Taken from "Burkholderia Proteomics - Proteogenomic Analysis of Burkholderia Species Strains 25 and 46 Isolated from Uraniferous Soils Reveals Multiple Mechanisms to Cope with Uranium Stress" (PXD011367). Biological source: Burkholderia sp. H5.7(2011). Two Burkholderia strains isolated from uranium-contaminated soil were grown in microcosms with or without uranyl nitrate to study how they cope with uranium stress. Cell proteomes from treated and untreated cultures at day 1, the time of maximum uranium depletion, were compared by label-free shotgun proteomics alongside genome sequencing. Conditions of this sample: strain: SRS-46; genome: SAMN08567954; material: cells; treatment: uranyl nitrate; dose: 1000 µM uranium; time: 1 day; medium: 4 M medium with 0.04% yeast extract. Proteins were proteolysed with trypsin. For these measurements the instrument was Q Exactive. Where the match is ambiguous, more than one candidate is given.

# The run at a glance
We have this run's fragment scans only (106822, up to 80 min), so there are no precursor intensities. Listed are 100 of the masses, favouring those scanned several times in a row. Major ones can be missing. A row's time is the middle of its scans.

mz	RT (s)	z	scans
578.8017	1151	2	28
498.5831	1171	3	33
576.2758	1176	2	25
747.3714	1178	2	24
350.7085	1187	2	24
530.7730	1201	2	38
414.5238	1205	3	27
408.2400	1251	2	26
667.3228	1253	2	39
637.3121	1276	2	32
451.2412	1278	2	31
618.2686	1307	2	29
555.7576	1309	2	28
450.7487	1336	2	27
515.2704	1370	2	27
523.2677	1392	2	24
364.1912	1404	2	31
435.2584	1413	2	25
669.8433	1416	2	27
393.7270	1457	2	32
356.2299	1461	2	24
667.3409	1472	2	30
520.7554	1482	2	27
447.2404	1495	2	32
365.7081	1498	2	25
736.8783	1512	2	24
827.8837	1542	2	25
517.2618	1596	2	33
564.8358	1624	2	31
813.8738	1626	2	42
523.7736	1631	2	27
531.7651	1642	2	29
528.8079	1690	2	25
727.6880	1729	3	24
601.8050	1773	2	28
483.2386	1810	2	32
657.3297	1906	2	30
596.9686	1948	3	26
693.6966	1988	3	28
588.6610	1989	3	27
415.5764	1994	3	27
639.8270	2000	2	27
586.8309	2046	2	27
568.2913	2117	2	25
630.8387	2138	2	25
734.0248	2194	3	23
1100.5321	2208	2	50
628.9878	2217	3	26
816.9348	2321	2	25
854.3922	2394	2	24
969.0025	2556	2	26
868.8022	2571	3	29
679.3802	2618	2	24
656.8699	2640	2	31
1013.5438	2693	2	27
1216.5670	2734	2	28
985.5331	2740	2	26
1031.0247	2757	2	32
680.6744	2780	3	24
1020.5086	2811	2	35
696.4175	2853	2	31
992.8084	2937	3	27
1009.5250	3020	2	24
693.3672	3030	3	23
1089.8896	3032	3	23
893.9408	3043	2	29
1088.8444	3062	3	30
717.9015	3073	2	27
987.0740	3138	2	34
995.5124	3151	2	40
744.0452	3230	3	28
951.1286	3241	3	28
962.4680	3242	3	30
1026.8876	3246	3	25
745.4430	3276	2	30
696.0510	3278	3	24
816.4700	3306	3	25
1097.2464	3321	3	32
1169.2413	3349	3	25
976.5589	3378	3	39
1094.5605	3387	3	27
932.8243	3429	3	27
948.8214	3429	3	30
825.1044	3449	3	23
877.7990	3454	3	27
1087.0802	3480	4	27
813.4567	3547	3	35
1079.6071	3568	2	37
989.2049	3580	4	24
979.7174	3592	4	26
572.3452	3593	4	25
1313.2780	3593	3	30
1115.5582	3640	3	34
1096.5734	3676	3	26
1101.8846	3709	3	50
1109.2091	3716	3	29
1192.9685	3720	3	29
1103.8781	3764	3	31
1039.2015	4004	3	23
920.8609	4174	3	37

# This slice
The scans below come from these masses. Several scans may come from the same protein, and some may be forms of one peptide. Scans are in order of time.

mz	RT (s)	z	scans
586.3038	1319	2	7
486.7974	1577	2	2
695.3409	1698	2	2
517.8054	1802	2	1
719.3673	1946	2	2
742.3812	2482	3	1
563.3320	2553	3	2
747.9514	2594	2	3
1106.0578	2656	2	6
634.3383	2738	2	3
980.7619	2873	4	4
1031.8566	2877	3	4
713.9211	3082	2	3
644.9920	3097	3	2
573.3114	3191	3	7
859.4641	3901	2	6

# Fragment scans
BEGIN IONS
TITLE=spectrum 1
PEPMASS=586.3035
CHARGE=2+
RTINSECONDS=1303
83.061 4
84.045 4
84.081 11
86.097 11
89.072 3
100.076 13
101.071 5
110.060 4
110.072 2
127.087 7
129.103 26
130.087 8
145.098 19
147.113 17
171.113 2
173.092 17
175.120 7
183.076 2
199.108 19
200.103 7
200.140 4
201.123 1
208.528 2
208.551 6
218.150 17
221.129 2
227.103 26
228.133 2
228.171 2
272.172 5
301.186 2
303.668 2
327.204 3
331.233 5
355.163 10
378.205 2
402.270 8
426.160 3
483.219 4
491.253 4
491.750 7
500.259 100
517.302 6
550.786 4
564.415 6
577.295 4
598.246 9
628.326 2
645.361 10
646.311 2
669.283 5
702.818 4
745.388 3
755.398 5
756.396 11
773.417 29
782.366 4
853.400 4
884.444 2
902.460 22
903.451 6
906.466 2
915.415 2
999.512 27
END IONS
Proposed peptides: no confident match

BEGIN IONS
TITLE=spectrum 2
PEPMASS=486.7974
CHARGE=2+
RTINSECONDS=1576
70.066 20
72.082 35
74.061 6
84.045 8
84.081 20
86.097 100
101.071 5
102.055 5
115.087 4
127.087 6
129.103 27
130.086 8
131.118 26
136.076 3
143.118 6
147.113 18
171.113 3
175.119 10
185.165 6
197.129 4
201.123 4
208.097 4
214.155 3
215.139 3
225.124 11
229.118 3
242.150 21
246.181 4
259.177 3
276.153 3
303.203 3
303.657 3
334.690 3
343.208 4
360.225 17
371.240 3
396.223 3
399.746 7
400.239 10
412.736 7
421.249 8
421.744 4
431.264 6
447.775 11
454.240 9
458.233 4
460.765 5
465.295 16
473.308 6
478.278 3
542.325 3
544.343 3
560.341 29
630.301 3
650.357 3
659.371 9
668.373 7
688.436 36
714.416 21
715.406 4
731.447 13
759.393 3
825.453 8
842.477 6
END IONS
Proposed peptides:
  LQK[+43.0058]SIGGVK: 0.90
From: Small ribosomal subunit protein uS2 (rpsB, A0A0A5M4J9, Burkholderia cepacia)
Peaks accounted for: y1 147.113, y2 246.181, y3 303.203, y4 360.225, y5 473.308, y6 560.341, y7 731.447, b2 242.150, y1-H2O 129.103, y1-NH3 130.086, y6-H2O 542.325, y7-NH3 714.416, y8-NH3 842.477, y8-H2O(2+) 421.249, y8-NH3(2+) 421.744, b2-NH3 225.124, b3-NH3 396.223, a2 214.155, prec-NH3(2+) 478.278, internal-IG-CO 143.118, internal-IG 171.113, internal-SI 201.123, Imm-V 72.082, Imm-Q-NH3 84.045, Imm-K-NH3 84.081, Imm-L/I 86.097, Imm-Q 101.071

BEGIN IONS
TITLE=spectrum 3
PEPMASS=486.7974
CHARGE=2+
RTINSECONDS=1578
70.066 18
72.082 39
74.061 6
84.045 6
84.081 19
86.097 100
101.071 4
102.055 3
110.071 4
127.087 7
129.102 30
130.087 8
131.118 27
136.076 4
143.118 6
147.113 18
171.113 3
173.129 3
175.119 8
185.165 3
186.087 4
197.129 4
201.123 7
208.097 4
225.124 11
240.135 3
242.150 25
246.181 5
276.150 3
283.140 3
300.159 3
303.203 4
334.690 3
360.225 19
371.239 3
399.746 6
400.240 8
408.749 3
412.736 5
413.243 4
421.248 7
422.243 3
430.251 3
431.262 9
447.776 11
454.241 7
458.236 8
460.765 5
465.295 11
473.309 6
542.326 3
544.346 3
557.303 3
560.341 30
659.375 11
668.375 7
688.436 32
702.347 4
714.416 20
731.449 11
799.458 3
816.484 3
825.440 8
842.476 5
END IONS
Same precursor as scan 2 and at about the same time. Recurring here: that scan's b2, y1, y2, y3, y4, y5, y6 and y7.
Proposed peptides:
  LQK[+43.0058]SIGGVK: 0.90
From: Small ribosomal subunit protein uS2 (rpsB, A0A0A5M4J9, Burkholderia cepacia)
Peaks accounted for: y1 147.113, y2 246.181, y3 303.203, y4 360.225, y5 473.309, y6 560.341, y7 731.449, y8(2+) 430.251, b2 242.150, y1-H2O 129.102, y1-NH3 130.087, y6-H2O 542.326, y7-NH3 714.416, y8-NH3 842.476, y8-H2O(2+) 421.248, b2-NH3 225.124, internal-IG-CO 143.118, internal-IG 171.113, internal-SI-CO 173.129, internal-SI 201.123, Imm-V 72.082, Imm-Q-NH3 84.045, Imm-K-NH3 84.081, Imm-L/I 86.097, Imm-Q 101.071

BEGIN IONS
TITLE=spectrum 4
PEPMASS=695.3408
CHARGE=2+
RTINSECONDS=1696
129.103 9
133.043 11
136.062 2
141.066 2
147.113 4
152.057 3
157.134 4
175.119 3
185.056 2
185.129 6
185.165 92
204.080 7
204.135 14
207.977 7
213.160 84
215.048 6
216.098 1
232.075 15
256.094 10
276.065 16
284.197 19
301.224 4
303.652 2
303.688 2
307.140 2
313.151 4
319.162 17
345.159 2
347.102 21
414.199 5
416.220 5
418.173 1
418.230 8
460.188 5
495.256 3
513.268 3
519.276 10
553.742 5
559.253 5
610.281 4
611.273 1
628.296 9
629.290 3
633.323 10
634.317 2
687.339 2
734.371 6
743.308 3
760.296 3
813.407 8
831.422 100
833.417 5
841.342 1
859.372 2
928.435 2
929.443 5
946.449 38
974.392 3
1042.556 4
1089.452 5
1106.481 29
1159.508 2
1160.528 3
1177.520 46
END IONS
Proposed peptides:
  VLAC[+57.0215]DPTNTVDGK: 0.99
From: PAAR domain-containing protein (JAO13_41885, A0A8I1DS85, Burkholderia cepacia)
Peaks accounted for: y1 147.113, y2 204.135, y3 319.162, y4 418.230, y5 519.276, y6 633.323, y7 734.371, y8 831.422, y9 946.449, y10 1106.481, y10(2+) 553.742, y11 1177.520, b2 213.160, b3 284.197, b5 559.253, y1-H2O 129.103, y8-H2O 813.407, y9-H2O 928.435, y10-NH3 1089.452, y11-H2O 1159.508, a2 185.165, internal-LA-CO 157.134, internal-LA 185.129, internal-AC[+57.0215]-CO 204.080, internal-TN 216.098, internal-AC[+57.0215] 232.075, internal-C[+57.0215]D 276.065, internal-PTN 313.151, internal-LAC[+57.0215] 345.159, internal-AC[+57.0215]D 347.102, internal-PTNT 414.199, internal-LAC[+57.0215]D 460.188, internal-PTNTV 513.268, internal-PTNTVD 628.296, Imm-C(cam) 133.043

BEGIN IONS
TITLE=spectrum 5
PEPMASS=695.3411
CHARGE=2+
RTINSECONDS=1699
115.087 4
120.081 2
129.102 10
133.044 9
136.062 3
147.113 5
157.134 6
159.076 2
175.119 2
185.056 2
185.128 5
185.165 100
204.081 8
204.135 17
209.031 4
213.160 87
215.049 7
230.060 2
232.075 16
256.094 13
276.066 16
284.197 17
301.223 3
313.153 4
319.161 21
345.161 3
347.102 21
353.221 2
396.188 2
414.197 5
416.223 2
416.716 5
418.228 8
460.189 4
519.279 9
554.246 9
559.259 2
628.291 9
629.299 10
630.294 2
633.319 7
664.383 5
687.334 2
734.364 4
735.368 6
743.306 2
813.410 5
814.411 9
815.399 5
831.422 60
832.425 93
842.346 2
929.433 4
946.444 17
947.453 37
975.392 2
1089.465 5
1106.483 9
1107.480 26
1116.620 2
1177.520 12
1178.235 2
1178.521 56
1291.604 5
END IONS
The same precursor as scan 4 and at about the same time. Recurring here: scan 4's y4, y5, y6, y7, y8, y9, y10 and y11.
Proposed peptides:
  VLAC[+57.0215]DPTNTVDGK: 0.99
From: PAAR domain-containing protein (JAO13_41885, A0A8I1DS85, Burkholderia cepacia)
Peaks accounted for: y1 147.113, y2 204.135, y3 319.161, y4 418.228, y5 519.279, y6 633.319, y7 734.364, y8 831.422, y9 946.444, y10 1106.483, y11 1177.520, b2 213.160, b3 284.197, b5 559.259, y1-H2O 129.102, y8-H2O 813.410, y9-NH3 929.433, y10-NH3 1089.465, a2 185.165, internal-LA-CO 157.134, internal-LA 185.128, internal-AC[+57.0215]-CO 204.081, internal-AC[+57.0215] 232.075, internal-C[+57.0215]D 276.066, internal-PTN 313.153, internal-LAC[+57.0215] 345.161, internal-AC[+57.0215]D 347.102, internal-PTNT 414.197, internal-LAC[+57.0215]D 460.189, internal-PTNTVD 628.291, Imm-C(cam) 133.044

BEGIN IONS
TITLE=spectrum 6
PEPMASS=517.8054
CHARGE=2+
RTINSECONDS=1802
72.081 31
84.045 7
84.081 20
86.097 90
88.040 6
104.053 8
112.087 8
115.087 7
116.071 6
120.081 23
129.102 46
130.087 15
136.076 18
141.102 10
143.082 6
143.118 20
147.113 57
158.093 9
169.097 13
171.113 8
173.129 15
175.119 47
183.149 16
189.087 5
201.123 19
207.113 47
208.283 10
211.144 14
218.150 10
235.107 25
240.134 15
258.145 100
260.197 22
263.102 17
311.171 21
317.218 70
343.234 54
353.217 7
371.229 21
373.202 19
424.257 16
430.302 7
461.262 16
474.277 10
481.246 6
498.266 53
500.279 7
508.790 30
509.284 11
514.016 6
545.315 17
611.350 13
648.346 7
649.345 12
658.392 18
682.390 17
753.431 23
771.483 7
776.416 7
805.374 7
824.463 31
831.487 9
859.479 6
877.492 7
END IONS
Proposed peptides:
  LPAAAIPPER: 0.99
From: Class I poly(R)-hydroxyalkanoic acid synthase (CO711_00625, A0ABM6NN31, Burkholderia cepacia)
Peaks accounted for: y1 175.119, y4 498.266, y5 611.350, y6 682.390, y7 753.431, y8 824.463, y9(2+) 461.262, b2 211.144, b4 353.217, b5 424.257, y1-NH3 158.093, y4-NH3 481.246, a2 183.149, prec-NH3(2+) 509.284, internal-PAA 240.134, internal-PAAA 311.171, Imm-E-H2O 84.045, Imm-L/I 86.097, Imm-R-NH3 112.087

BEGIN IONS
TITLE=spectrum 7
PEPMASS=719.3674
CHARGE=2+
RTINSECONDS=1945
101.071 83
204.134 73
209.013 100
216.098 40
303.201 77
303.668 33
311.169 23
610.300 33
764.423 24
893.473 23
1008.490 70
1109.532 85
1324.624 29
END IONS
Proposed peptides:
  ISQTDESQFVVGK: 0.99
From: Class I poly(R)-hydroxyalkanoic acid synthase (CO711_00625, A0ABM6NN31, Burkholderia cepacia)
Peaks accounted for: y2 204.134, y3 303.201, y7 764.423, y8 893.473, y9 1008.490, y10 1109.532, y12 1324.624, y11-H2O(2+) 610.300, b3-H2O 311.169, internal-SQ 216.098, Imm-Q 101.071

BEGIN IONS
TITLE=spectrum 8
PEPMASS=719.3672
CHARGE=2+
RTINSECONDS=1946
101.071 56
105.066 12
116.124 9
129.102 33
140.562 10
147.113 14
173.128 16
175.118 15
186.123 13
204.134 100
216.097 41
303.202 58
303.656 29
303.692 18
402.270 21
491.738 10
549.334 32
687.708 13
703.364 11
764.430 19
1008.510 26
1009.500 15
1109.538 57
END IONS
Same precursor as scan 7 and at about the same time. Shared peaks include scan 7's y2, y3, y7 and y10.
Proposed peptides:
  ISQTDESQFVVGK: 0.99
From: Class I poly(R)-hydroxyalkanoic acid synthase (CO711_00625, A0ABM6NN31, Burkholderia cepacia)
Peaks accounted for: y1 147.113, y2 204.134, y3 303.202, y4 402.270, y5 549.334, y7 764.430, y10 1109.538, y1-H2O 129.102, y2-H2O 186.123, a2 173.128, internal-SQ 216.097, Imm-Q 101.071

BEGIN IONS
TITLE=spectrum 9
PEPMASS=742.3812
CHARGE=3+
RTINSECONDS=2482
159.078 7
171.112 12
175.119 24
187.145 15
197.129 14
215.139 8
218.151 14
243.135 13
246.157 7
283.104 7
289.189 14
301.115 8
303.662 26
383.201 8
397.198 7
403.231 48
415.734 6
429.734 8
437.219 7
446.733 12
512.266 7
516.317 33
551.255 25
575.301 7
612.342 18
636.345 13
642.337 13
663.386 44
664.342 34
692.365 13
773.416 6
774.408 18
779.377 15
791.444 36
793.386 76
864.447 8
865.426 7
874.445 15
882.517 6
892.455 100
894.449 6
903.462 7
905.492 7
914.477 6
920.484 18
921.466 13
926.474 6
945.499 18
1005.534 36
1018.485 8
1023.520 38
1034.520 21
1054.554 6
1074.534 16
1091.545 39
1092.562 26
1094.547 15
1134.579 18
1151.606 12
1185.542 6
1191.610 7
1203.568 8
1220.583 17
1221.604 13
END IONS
Proposed peptides: unknown

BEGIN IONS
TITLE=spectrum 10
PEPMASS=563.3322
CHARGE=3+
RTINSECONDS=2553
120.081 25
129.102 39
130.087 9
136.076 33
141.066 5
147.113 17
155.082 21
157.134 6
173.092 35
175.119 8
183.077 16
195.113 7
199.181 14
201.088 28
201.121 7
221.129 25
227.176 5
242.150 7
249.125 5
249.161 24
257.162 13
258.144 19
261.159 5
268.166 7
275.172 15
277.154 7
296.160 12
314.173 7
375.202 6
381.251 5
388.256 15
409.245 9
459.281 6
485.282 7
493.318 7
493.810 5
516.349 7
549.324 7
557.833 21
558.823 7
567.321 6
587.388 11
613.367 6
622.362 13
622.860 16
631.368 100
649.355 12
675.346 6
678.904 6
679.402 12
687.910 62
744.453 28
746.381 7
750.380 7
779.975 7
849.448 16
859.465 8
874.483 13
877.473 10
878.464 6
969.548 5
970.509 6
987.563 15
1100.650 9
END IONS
Proposed peptides:
  EALLFEREIAKLQK: 0.99
From: Small ribosomal subunit protein uS2 (rpsB, A0A0A5M4J9, Burkholderia cepacia)
Peaks accounted for: y1 147.113, y2 275.172, y3 388.256, y4 516.349, y5 587.388, y9(2+) 557.833, y10(2+) 631.368, y11(2+) 687.910, y12(2+) 744.453, y13(2+) 779.975, b2 201.088, b3 314.173, b7 859.465, y1-H2O 129.102, y1-NH3 130.087, y2-H2O 257.162, y2-NH3 258.144, y9-NH3(2+) 549.324, y10-H2O(2+) 622.362, y10-NH3(2+) 622.860, y11-H2O(2+) 678.904, y11-NH3(2+) 679.402, b2-H2O 183.077, b3-H2O 296.160, b4-H2O 409.245, b8-H2O 970.509, a2 173.092, internal-LL-CO 199.181, internal-LL 227.176, internal-LQ 242.150, internal-LF 261.159, Imm-F 120.081

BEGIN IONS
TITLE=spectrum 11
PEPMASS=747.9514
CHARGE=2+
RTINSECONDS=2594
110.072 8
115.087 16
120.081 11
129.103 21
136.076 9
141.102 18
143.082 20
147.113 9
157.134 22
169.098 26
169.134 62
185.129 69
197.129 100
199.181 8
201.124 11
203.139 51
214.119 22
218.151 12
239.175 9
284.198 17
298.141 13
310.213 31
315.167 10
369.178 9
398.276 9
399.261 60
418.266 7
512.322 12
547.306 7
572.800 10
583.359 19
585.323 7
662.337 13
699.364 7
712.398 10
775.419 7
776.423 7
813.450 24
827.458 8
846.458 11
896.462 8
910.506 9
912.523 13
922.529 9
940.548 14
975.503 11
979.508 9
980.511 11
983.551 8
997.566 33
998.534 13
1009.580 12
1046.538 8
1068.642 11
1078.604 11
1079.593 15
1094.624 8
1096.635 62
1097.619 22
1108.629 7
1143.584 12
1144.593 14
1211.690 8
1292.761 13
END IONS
Proposed peptides:
  IAVTEANKLGVPVIA: 0.99
From: Small ribosomal subunit protein uS2 (rpsB, A0A0A5M4J9, Burkholderia cepacia)
Peaks accounted for: y2 203.139, y4 399.261, y12 1211.690, b2 185.129, b3 284.198, b6 585.323, b7 699.364, b8 827.458, b9 940.548, b10 997.566, b11 1096.635, b13 1292.761, b9-H2O 922.529, b11-NH3 1079.593, a2 157.134, a11 1068.642, internal-PVI 310.213, internal-KLGV 398.276

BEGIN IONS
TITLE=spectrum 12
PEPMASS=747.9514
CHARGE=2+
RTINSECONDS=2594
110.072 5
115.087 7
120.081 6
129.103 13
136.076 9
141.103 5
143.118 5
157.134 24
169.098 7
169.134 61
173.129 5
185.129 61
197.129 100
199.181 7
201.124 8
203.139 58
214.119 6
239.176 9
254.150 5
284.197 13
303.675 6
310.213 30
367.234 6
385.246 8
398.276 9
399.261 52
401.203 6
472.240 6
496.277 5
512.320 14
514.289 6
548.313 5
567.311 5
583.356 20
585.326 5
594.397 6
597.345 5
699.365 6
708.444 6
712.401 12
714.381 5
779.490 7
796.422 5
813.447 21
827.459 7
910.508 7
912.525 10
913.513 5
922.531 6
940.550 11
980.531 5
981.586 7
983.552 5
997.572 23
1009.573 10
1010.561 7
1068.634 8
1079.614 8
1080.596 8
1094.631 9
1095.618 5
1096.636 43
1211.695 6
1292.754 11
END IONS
The same precursor as scan 11 and at about the same time. Shared peaks include that scan's b8, b9, b10, b11, b13, y2, y4 and y12.
Proposed peptides:
  IAVTEANKLGVPVIA: 0.99
From: Small ribosomal subunit protein uS2 (rpsB, A0A0A5M4J9, Burkholderia cepacia)
Peaks accounted for: y2 203.139, y4 399.261, y12 1211.695, b2 185.129, b3 284.197, b4 385.246, b5 514.289, b6 585.326, b7 699.365, b8 827.459, b9 940.550, b10 997.572, b11 1096.636, b12(2+) 597.345, b13 1292.754, y8-NH3 779.490, b4-H2O 367.234, b5-H2O 496.277, b6-H2O 567.311, b9-H2O 922.531, b10-NH3 980.531, b11-NH3 1079.614, a2 157.134, internal-VP-CO 169.134, internal-VT-CO 173.129, internal-VP 197.129, internal-VT 201.124, internal-GVP 254.150, internal-PVI 310.213, internal-KLGV 398.276, internal-AVTE 401.203

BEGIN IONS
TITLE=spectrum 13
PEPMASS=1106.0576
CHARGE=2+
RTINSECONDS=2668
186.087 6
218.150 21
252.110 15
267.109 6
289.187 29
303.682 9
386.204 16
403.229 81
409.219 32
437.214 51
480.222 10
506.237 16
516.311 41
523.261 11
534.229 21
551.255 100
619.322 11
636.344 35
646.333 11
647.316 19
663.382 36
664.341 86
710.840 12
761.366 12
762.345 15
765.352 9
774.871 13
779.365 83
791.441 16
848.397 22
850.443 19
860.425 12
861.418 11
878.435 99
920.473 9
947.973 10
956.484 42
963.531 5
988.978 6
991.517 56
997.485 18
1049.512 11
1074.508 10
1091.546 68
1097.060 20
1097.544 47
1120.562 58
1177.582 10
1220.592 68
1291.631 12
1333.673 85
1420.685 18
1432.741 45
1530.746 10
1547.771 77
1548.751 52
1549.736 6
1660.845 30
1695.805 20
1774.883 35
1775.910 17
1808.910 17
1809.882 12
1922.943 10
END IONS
Proposed peptides:
  LGEHNIDVLEGNEQFINAAK: 0.99
From: Trypsin (P00761, Sus scrofa), a common contaminant
Peaks accounted for: y2 218.150, y3 289.187, y4 403.229, y5 516.311, y6 663.382, y7 791.441, y8 920.473, y10 1091.546, y11 1220.592, y12 1333.673, y13 1432.741, y14 1547.771, y15 1660.845, y16 1774.883, y17(2+) 956.484, y19(2+) 1049.512, b4 437.214, b5 551.255, b6 664.341, b7 779.365, b8 878.435, b9 991.517, b10 1120.562, b11 1177.582, b12 1291.631, b13 1420.685, b13(2+) 710.840, b14(2+) 774.871, b15 1695.805, b15(2+) 848.397, b17 1922.943, b18(2+) 997.485, y4-NH3 386.204, y10-NH3 1074.508, y17-NH3(2+) 947.973, b5-NH3 534.229, b6-H2O 646.333, b6-NH3 647.316, b7-H2O 761.366, b7-NH3 762.345, b8-H2O 860.425, b8-NH3 861.418, b18-NH3(2+) 988.978, a4 409.219, a5 523.261, a6 636.344, a8 850.443, a9 963.531, prec-H2O(2+) 1097.060, prec-NH3(2+) 1097.544, internal-NA 186.087, internal-HN 252.110, internal-EH 267.109, internal-HNID 480.222

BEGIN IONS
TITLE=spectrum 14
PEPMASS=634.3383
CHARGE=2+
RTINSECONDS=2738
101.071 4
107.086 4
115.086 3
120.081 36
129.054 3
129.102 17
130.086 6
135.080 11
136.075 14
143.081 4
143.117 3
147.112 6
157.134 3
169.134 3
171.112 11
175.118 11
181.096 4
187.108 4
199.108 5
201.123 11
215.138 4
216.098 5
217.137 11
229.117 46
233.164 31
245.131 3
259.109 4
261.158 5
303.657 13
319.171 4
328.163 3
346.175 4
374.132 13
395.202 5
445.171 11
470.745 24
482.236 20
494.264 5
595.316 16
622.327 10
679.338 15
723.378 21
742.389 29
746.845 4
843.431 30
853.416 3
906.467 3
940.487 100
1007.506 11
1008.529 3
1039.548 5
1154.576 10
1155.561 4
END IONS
Proposed peptides:
  IDVPTFIYGSR: 0.99
From: Class I poly(R)-hydroxyalkanoic acid synthase (CO711_00625, A0ABM6NN31, Burkholderia cepacia)
Peaks accounted for: y1 175.118, y3 319.171, y4 482.236, y5 595.316, y6 742.389, y7 843.431, y8 940.487, y8(2+) 470.745, y9 1039.548, y10 1154.576, b2 229.117, a2 201.123, internal-PT-CO 171.112, internal-PT-H2O 181.096, internal-PT 199.108, internal-FI-CO 233.164, internal-FI 261.158, internal-PTF-H2O 328.163, internal-PTF 346.175, internal-PTFIYG 679.338, Imm-F 120.081, Imm-Y 136.075

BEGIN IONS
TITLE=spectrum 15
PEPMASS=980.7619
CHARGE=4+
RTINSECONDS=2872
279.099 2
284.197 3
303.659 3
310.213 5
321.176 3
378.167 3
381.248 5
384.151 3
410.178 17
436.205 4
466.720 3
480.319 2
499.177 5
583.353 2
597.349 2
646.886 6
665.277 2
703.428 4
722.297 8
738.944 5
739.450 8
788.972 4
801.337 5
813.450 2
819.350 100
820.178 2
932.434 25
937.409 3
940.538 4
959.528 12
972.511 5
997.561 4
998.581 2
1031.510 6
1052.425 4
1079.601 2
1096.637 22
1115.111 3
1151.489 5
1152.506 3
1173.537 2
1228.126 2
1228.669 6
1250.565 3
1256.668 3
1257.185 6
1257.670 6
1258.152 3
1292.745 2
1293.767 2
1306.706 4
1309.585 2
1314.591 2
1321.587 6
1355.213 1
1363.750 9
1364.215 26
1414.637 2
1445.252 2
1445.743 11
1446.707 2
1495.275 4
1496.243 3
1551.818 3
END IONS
Relative to scan 11, this peptide measures about 2425.13 Da heavier. Recurring here: scan 11's b3, b9, b10, b11 and b13.
Proposed peptides:
  IAVTEANKLGVPVIAVVDTNHSPEGVDYVIPGNDDSSK: 0.90
From: Small ribosomal subunit protein uS2 (rpsB, A0A0A5M4J9, Burkholderia cepacia)
Peaks accounted for: y3 321.176, y4 436.205, y6 665.277, y7 722.297, y8 819.350, y8(2+) 410.178, y9 932.434, y9(2+) 466.720, y10 1031.510, y12 1309.585, b3 284.197, b9 940.538, b10 997.561, b11 1096.637, b12(2+) 597.349, b13 1292.745, b13(2+) 646.886, b14(2+) 703.428, b15(2+) 738.944, b22(2+) 1115.111, b25(2+) 1256.668, b28(2+) 1445.252, y8-H2O 801.337, b11-NH3 1079.601, b27-NH3(2+) 1355.213, internal-DY 279.099, internal-PVI 310.213, internal-VDY 378.167, internal-PVIA 381.248, internal-PGND 384.151, internal-PVIAV 480.319, internal-PGNDD 499.177, b15(2+) 13C 739.450

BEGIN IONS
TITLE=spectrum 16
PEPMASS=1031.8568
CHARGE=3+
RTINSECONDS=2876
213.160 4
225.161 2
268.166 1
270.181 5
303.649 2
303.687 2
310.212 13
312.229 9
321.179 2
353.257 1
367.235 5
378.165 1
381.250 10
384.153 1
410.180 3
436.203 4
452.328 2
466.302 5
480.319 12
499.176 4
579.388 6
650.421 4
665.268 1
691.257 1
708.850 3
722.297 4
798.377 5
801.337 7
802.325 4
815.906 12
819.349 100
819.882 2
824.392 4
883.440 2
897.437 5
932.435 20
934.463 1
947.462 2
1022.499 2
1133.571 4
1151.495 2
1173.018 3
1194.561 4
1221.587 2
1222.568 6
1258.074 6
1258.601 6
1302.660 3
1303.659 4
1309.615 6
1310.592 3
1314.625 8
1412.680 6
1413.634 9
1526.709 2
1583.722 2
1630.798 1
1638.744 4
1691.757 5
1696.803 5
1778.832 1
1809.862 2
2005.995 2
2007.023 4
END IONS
Compared with scan 15, the neutral mass is about 826.47 Da lighter. Shared peaks include that scan's y3, y4, y6, y7, y8, y8(2+) and y9.
Proposed peptides:
  LGVPVIAVVDTNHSPEGVDYVIPGNDDSSK: 0.99
From: Small ribosomal subunit protein uS2 (rpsB, A0A0A5M4J9, Burkholderia cepacia)
Peaks accounted for: y3 321.179, y4 436.203, y6 665.268, y7 722.297, y8 819.349, y8(2+) 410.180, y9 932.435, y11 1194.561, y12 1309.615, y16 1691.757, y17 1778.832, y22(2+) 1173.018, y23(2+) 1222.568, y24(2+) 1258.074, y25(2+) 1314.625, y27(2+) 1412.680, b3 270.181, b4 367.235, b5 466.302, b6 579.388, b7 650.421, y8-H2O 801.337, y8-NH3 802.325, internal-VI 213.160, internal-IPG 268.166, internal-PVI 310.212, internal-VDY 378.165, internal-PVIA 381.250, internal-PGND 384.153, internal-PVIAV 480.319, internal-PGNDD 499.176

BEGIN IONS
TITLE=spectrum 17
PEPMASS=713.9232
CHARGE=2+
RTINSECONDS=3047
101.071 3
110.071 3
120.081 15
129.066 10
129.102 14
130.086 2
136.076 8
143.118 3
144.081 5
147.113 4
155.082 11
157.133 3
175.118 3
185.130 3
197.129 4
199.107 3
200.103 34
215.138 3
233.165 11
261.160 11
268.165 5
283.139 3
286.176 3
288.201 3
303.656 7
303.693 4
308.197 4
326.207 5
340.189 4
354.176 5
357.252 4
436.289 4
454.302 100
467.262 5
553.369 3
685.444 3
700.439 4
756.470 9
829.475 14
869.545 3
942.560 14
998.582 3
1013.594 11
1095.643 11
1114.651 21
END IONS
Proposed peptides:
  GAALTALEFVPPLK: 0.99
From: UbiH/UbiF/VisC/COQ6 family ubiquinone biosynthesis hydroxylase (JAO13_35995, A0A8I1AVM0, Burkholderia cepacia)
Peaks accounted for: y1 147.113, y3 357.252, y4 454.302, y5 553.369, y6 700.439, y7 829.475, y8 942.560, y9 1013.594, y10 1114.651, b2 129.066, b3 200.103, y1-H2O 129.102, y1-NH3 130.086, y4-H2O 436.289, b6-H2O 467.262, a2 101.071, internal-AL-CO 157.133, internal-AL 185.130, internal-VP 197.129, internal-LT 215.138, internal-ALT-H2O 268.165, internal-ALT 286.176, internal-PPL 308.197, Imm-F 120.081

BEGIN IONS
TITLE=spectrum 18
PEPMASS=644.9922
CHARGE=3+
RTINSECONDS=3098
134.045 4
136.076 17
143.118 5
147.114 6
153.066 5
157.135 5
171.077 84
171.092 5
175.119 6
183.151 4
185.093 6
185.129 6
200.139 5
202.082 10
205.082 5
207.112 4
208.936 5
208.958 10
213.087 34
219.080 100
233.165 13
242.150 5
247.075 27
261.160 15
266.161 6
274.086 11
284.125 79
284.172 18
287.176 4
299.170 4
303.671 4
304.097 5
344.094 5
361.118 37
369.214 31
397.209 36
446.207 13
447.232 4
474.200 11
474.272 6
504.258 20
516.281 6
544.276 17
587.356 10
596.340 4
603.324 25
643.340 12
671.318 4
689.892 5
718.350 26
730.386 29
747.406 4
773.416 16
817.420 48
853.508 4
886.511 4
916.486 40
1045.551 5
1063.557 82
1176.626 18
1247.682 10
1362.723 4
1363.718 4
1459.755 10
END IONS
Proposed peptides:
  DMGGIPDAIFVVDVGYHK: 0.99
From: Small ribosomal subunit protein uS2 (rpsB, A0A0A5M4J9, Burkholderia cepacia)
Peaks accounted for: y1 147.114, y2 284.172, y3 447.232, y4 504.258, y5 603.324, y6 718.350, y7 817.420, y8 916.486, y9 1063.557, y10 1176.626, y11 1247.682, y12 1362.723, y13 1459.755, y13(2+) 730.386, b2 247.075, b3 304.097, b4 361.118, b5 474.200, y2-H2O 266.161, y9-H2O 1045.551, a2 219.080, a5 446.207, internal-AI-CO 157.135, internal-PD-CO 185.093, internal-AI 185.129, internal-PD 213.087, internal-IF-CO 233.165, internal-IF 261.160, internal-PDA 284.125, internal-IPDA 397.209, internal-PDAIF 544.276, Imm-Y 136.076, y12 13C 1363.718

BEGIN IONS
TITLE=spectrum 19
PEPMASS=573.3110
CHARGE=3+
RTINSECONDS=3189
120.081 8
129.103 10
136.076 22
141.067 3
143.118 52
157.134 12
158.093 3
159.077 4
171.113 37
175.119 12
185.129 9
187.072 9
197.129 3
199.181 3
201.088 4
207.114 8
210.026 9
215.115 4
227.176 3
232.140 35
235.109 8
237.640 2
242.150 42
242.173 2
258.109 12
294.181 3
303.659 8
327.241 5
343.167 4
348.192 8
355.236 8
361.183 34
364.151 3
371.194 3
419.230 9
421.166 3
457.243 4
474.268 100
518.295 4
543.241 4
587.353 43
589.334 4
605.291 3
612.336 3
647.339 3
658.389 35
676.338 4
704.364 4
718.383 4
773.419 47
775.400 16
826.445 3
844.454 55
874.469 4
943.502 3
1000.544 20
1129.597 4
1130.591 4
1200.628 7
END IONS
Proposed peptides:
  AVALYAEGVADAILEGR: 0.99
From: Small ribosomal subunit protein uS2 (rpsB, A0A0A5M4J9, Burkholderia cepacia)
Peaks accounted for: y1 175.119, y2 232.140, y3 361.183, y4 474.268, y4(2+) 237.640, y5 587.353, y5(2+) 294.181, y6 658.389, y7 773.419, y8 844.454, y10 1000.544, y11 1129.597, y12 1200.628, b2 171.113, b3 242.150, b4 355.236, b5 518.295, b6 589.334, b7 718.383, b8 775.400, b9 874.469, y1-NH3 158.093, y2-NH3 215.115, y3-H2O 343.167, y4-NH3 457.243, y8-H2O 826.445, a2 143.118, a4 327.241, internal-AL-CO 157.134, internal-EG-CO 159.077, internal-AL 185.129, internal-EG 187.072, internal-IL-CO 199.181, internal-AE 201.088, internal-YA-CO 207.114, internal-IL 227.176, internal-YA 235.109, internal-AEG 258.109, internal-ALY 348.192, internal-YAE 364.151, internal-ADAI 371.194, internal-ALYA 419.230, Imm-Y 136.076, y11 13C 1130.591

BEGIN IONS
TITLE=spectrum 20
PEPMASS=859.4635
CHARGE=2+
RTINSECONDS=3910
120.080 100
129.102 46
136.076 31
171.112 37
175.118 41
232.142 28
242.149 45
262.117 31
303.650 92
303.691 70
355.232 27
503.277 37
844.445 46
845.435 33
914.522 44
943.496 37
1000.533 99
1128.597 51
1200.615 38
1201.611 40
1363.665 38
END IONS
Same neutral mass as scan 19, in a different charge state, but 12 min later. Shared peaks include scan 19's b2, b3, b4, y1, y2, y8, y10 and y12.
Proposed peptides:
  AVALYAEGVADAILEGR: 0.99
From: Small ribosomal subunit protein uS2 (rpsB, A0A0A5M4J9, Burkholderia cepacia)
Peaks accounted for: y1 175.118, y2 232.142, y8 844.445, y10 1000.533, y12 1200.615, y13 1363.665, b2 171.112, b3 242.149, b4 355.232, Imm-Y 136.076, y12 13C 1201.611

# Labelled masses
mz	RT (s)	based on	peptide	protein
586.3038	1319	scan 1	not assigned	-
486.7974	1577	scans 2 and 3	LQK[+43.0058]SIGGVK	rpsB
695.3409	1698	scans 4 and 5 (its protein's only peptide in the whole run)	VLAC[+57.0215]DPTNTVDGK	PAAR domain-containing protein (A0A8I1DS85) (rests on one peptide)
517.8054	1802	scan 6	LPAAAIPPER	Class I poly(R)-hydroxyalkanoic acid synthase (A0ABM6NN31)
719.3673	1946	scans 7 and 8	ISQTDESQFVVGK	Class I poly(R)-hydroxyalkanoic acid synthase (A0ABM6NN31)
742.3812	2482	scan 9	not assigned	-
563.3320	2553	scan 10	EALLFEREIAKLQK	rpsB
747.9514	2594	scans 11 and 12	IAVTEANKLGVPVIA	rpsB
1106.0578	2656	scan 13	LGEHNIDVLEGNEQFINAAK	Trypsin (P00761) of Sus scrofa, a contaminant
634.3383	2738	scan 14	IDVPTFIYGSR	Class I poly(R)-hydroxyalkanoic acid synthase (A0ABM6NN31)
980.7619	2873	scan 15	IAVTEANKLGVPVIAVVDTNHSPEGVDYVIPGNDDSSK	rpsB
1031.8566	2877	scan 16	LGVPVIAVVDTNHSPEGVDYVIPGNDDSSK	rpsB
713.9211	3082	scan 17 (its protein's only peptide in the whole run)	GAALTALEFVPPLK	UbiH/UbiF/VisC/COQ6 family ubiquinone biosynthesis hydroxylase (A0A8I1AVM0) (rests on one peptide)
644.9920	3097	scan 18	DMGGIPDAIFVVDVGYHK	rpsB
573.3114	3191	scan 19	AVALYAEGVADAILEGR	rpsB
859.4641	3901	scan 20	AVALYAEGVADAILEGR	rpsB

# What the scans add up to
- Scans 2, 3, 10, 11, 12, 15, 16, 18, 19 and 20: 7 peptides of Small ribosomal subunit protein uS2 (rpsB, A0A0A5M4J9, Burkholderia cepacia). These scans cover residues 132-224 of its 246 residues.
- Scans 6, 7, 8 and 14: 3 peptides of Class I poly(R)-hydroxyalkanoic acid synthase (CO711_00625, A0ABM6NN31, Burkholderia cepacia). These scans cover residues 90-99, 226-238 and 499-509 of its 621 residues.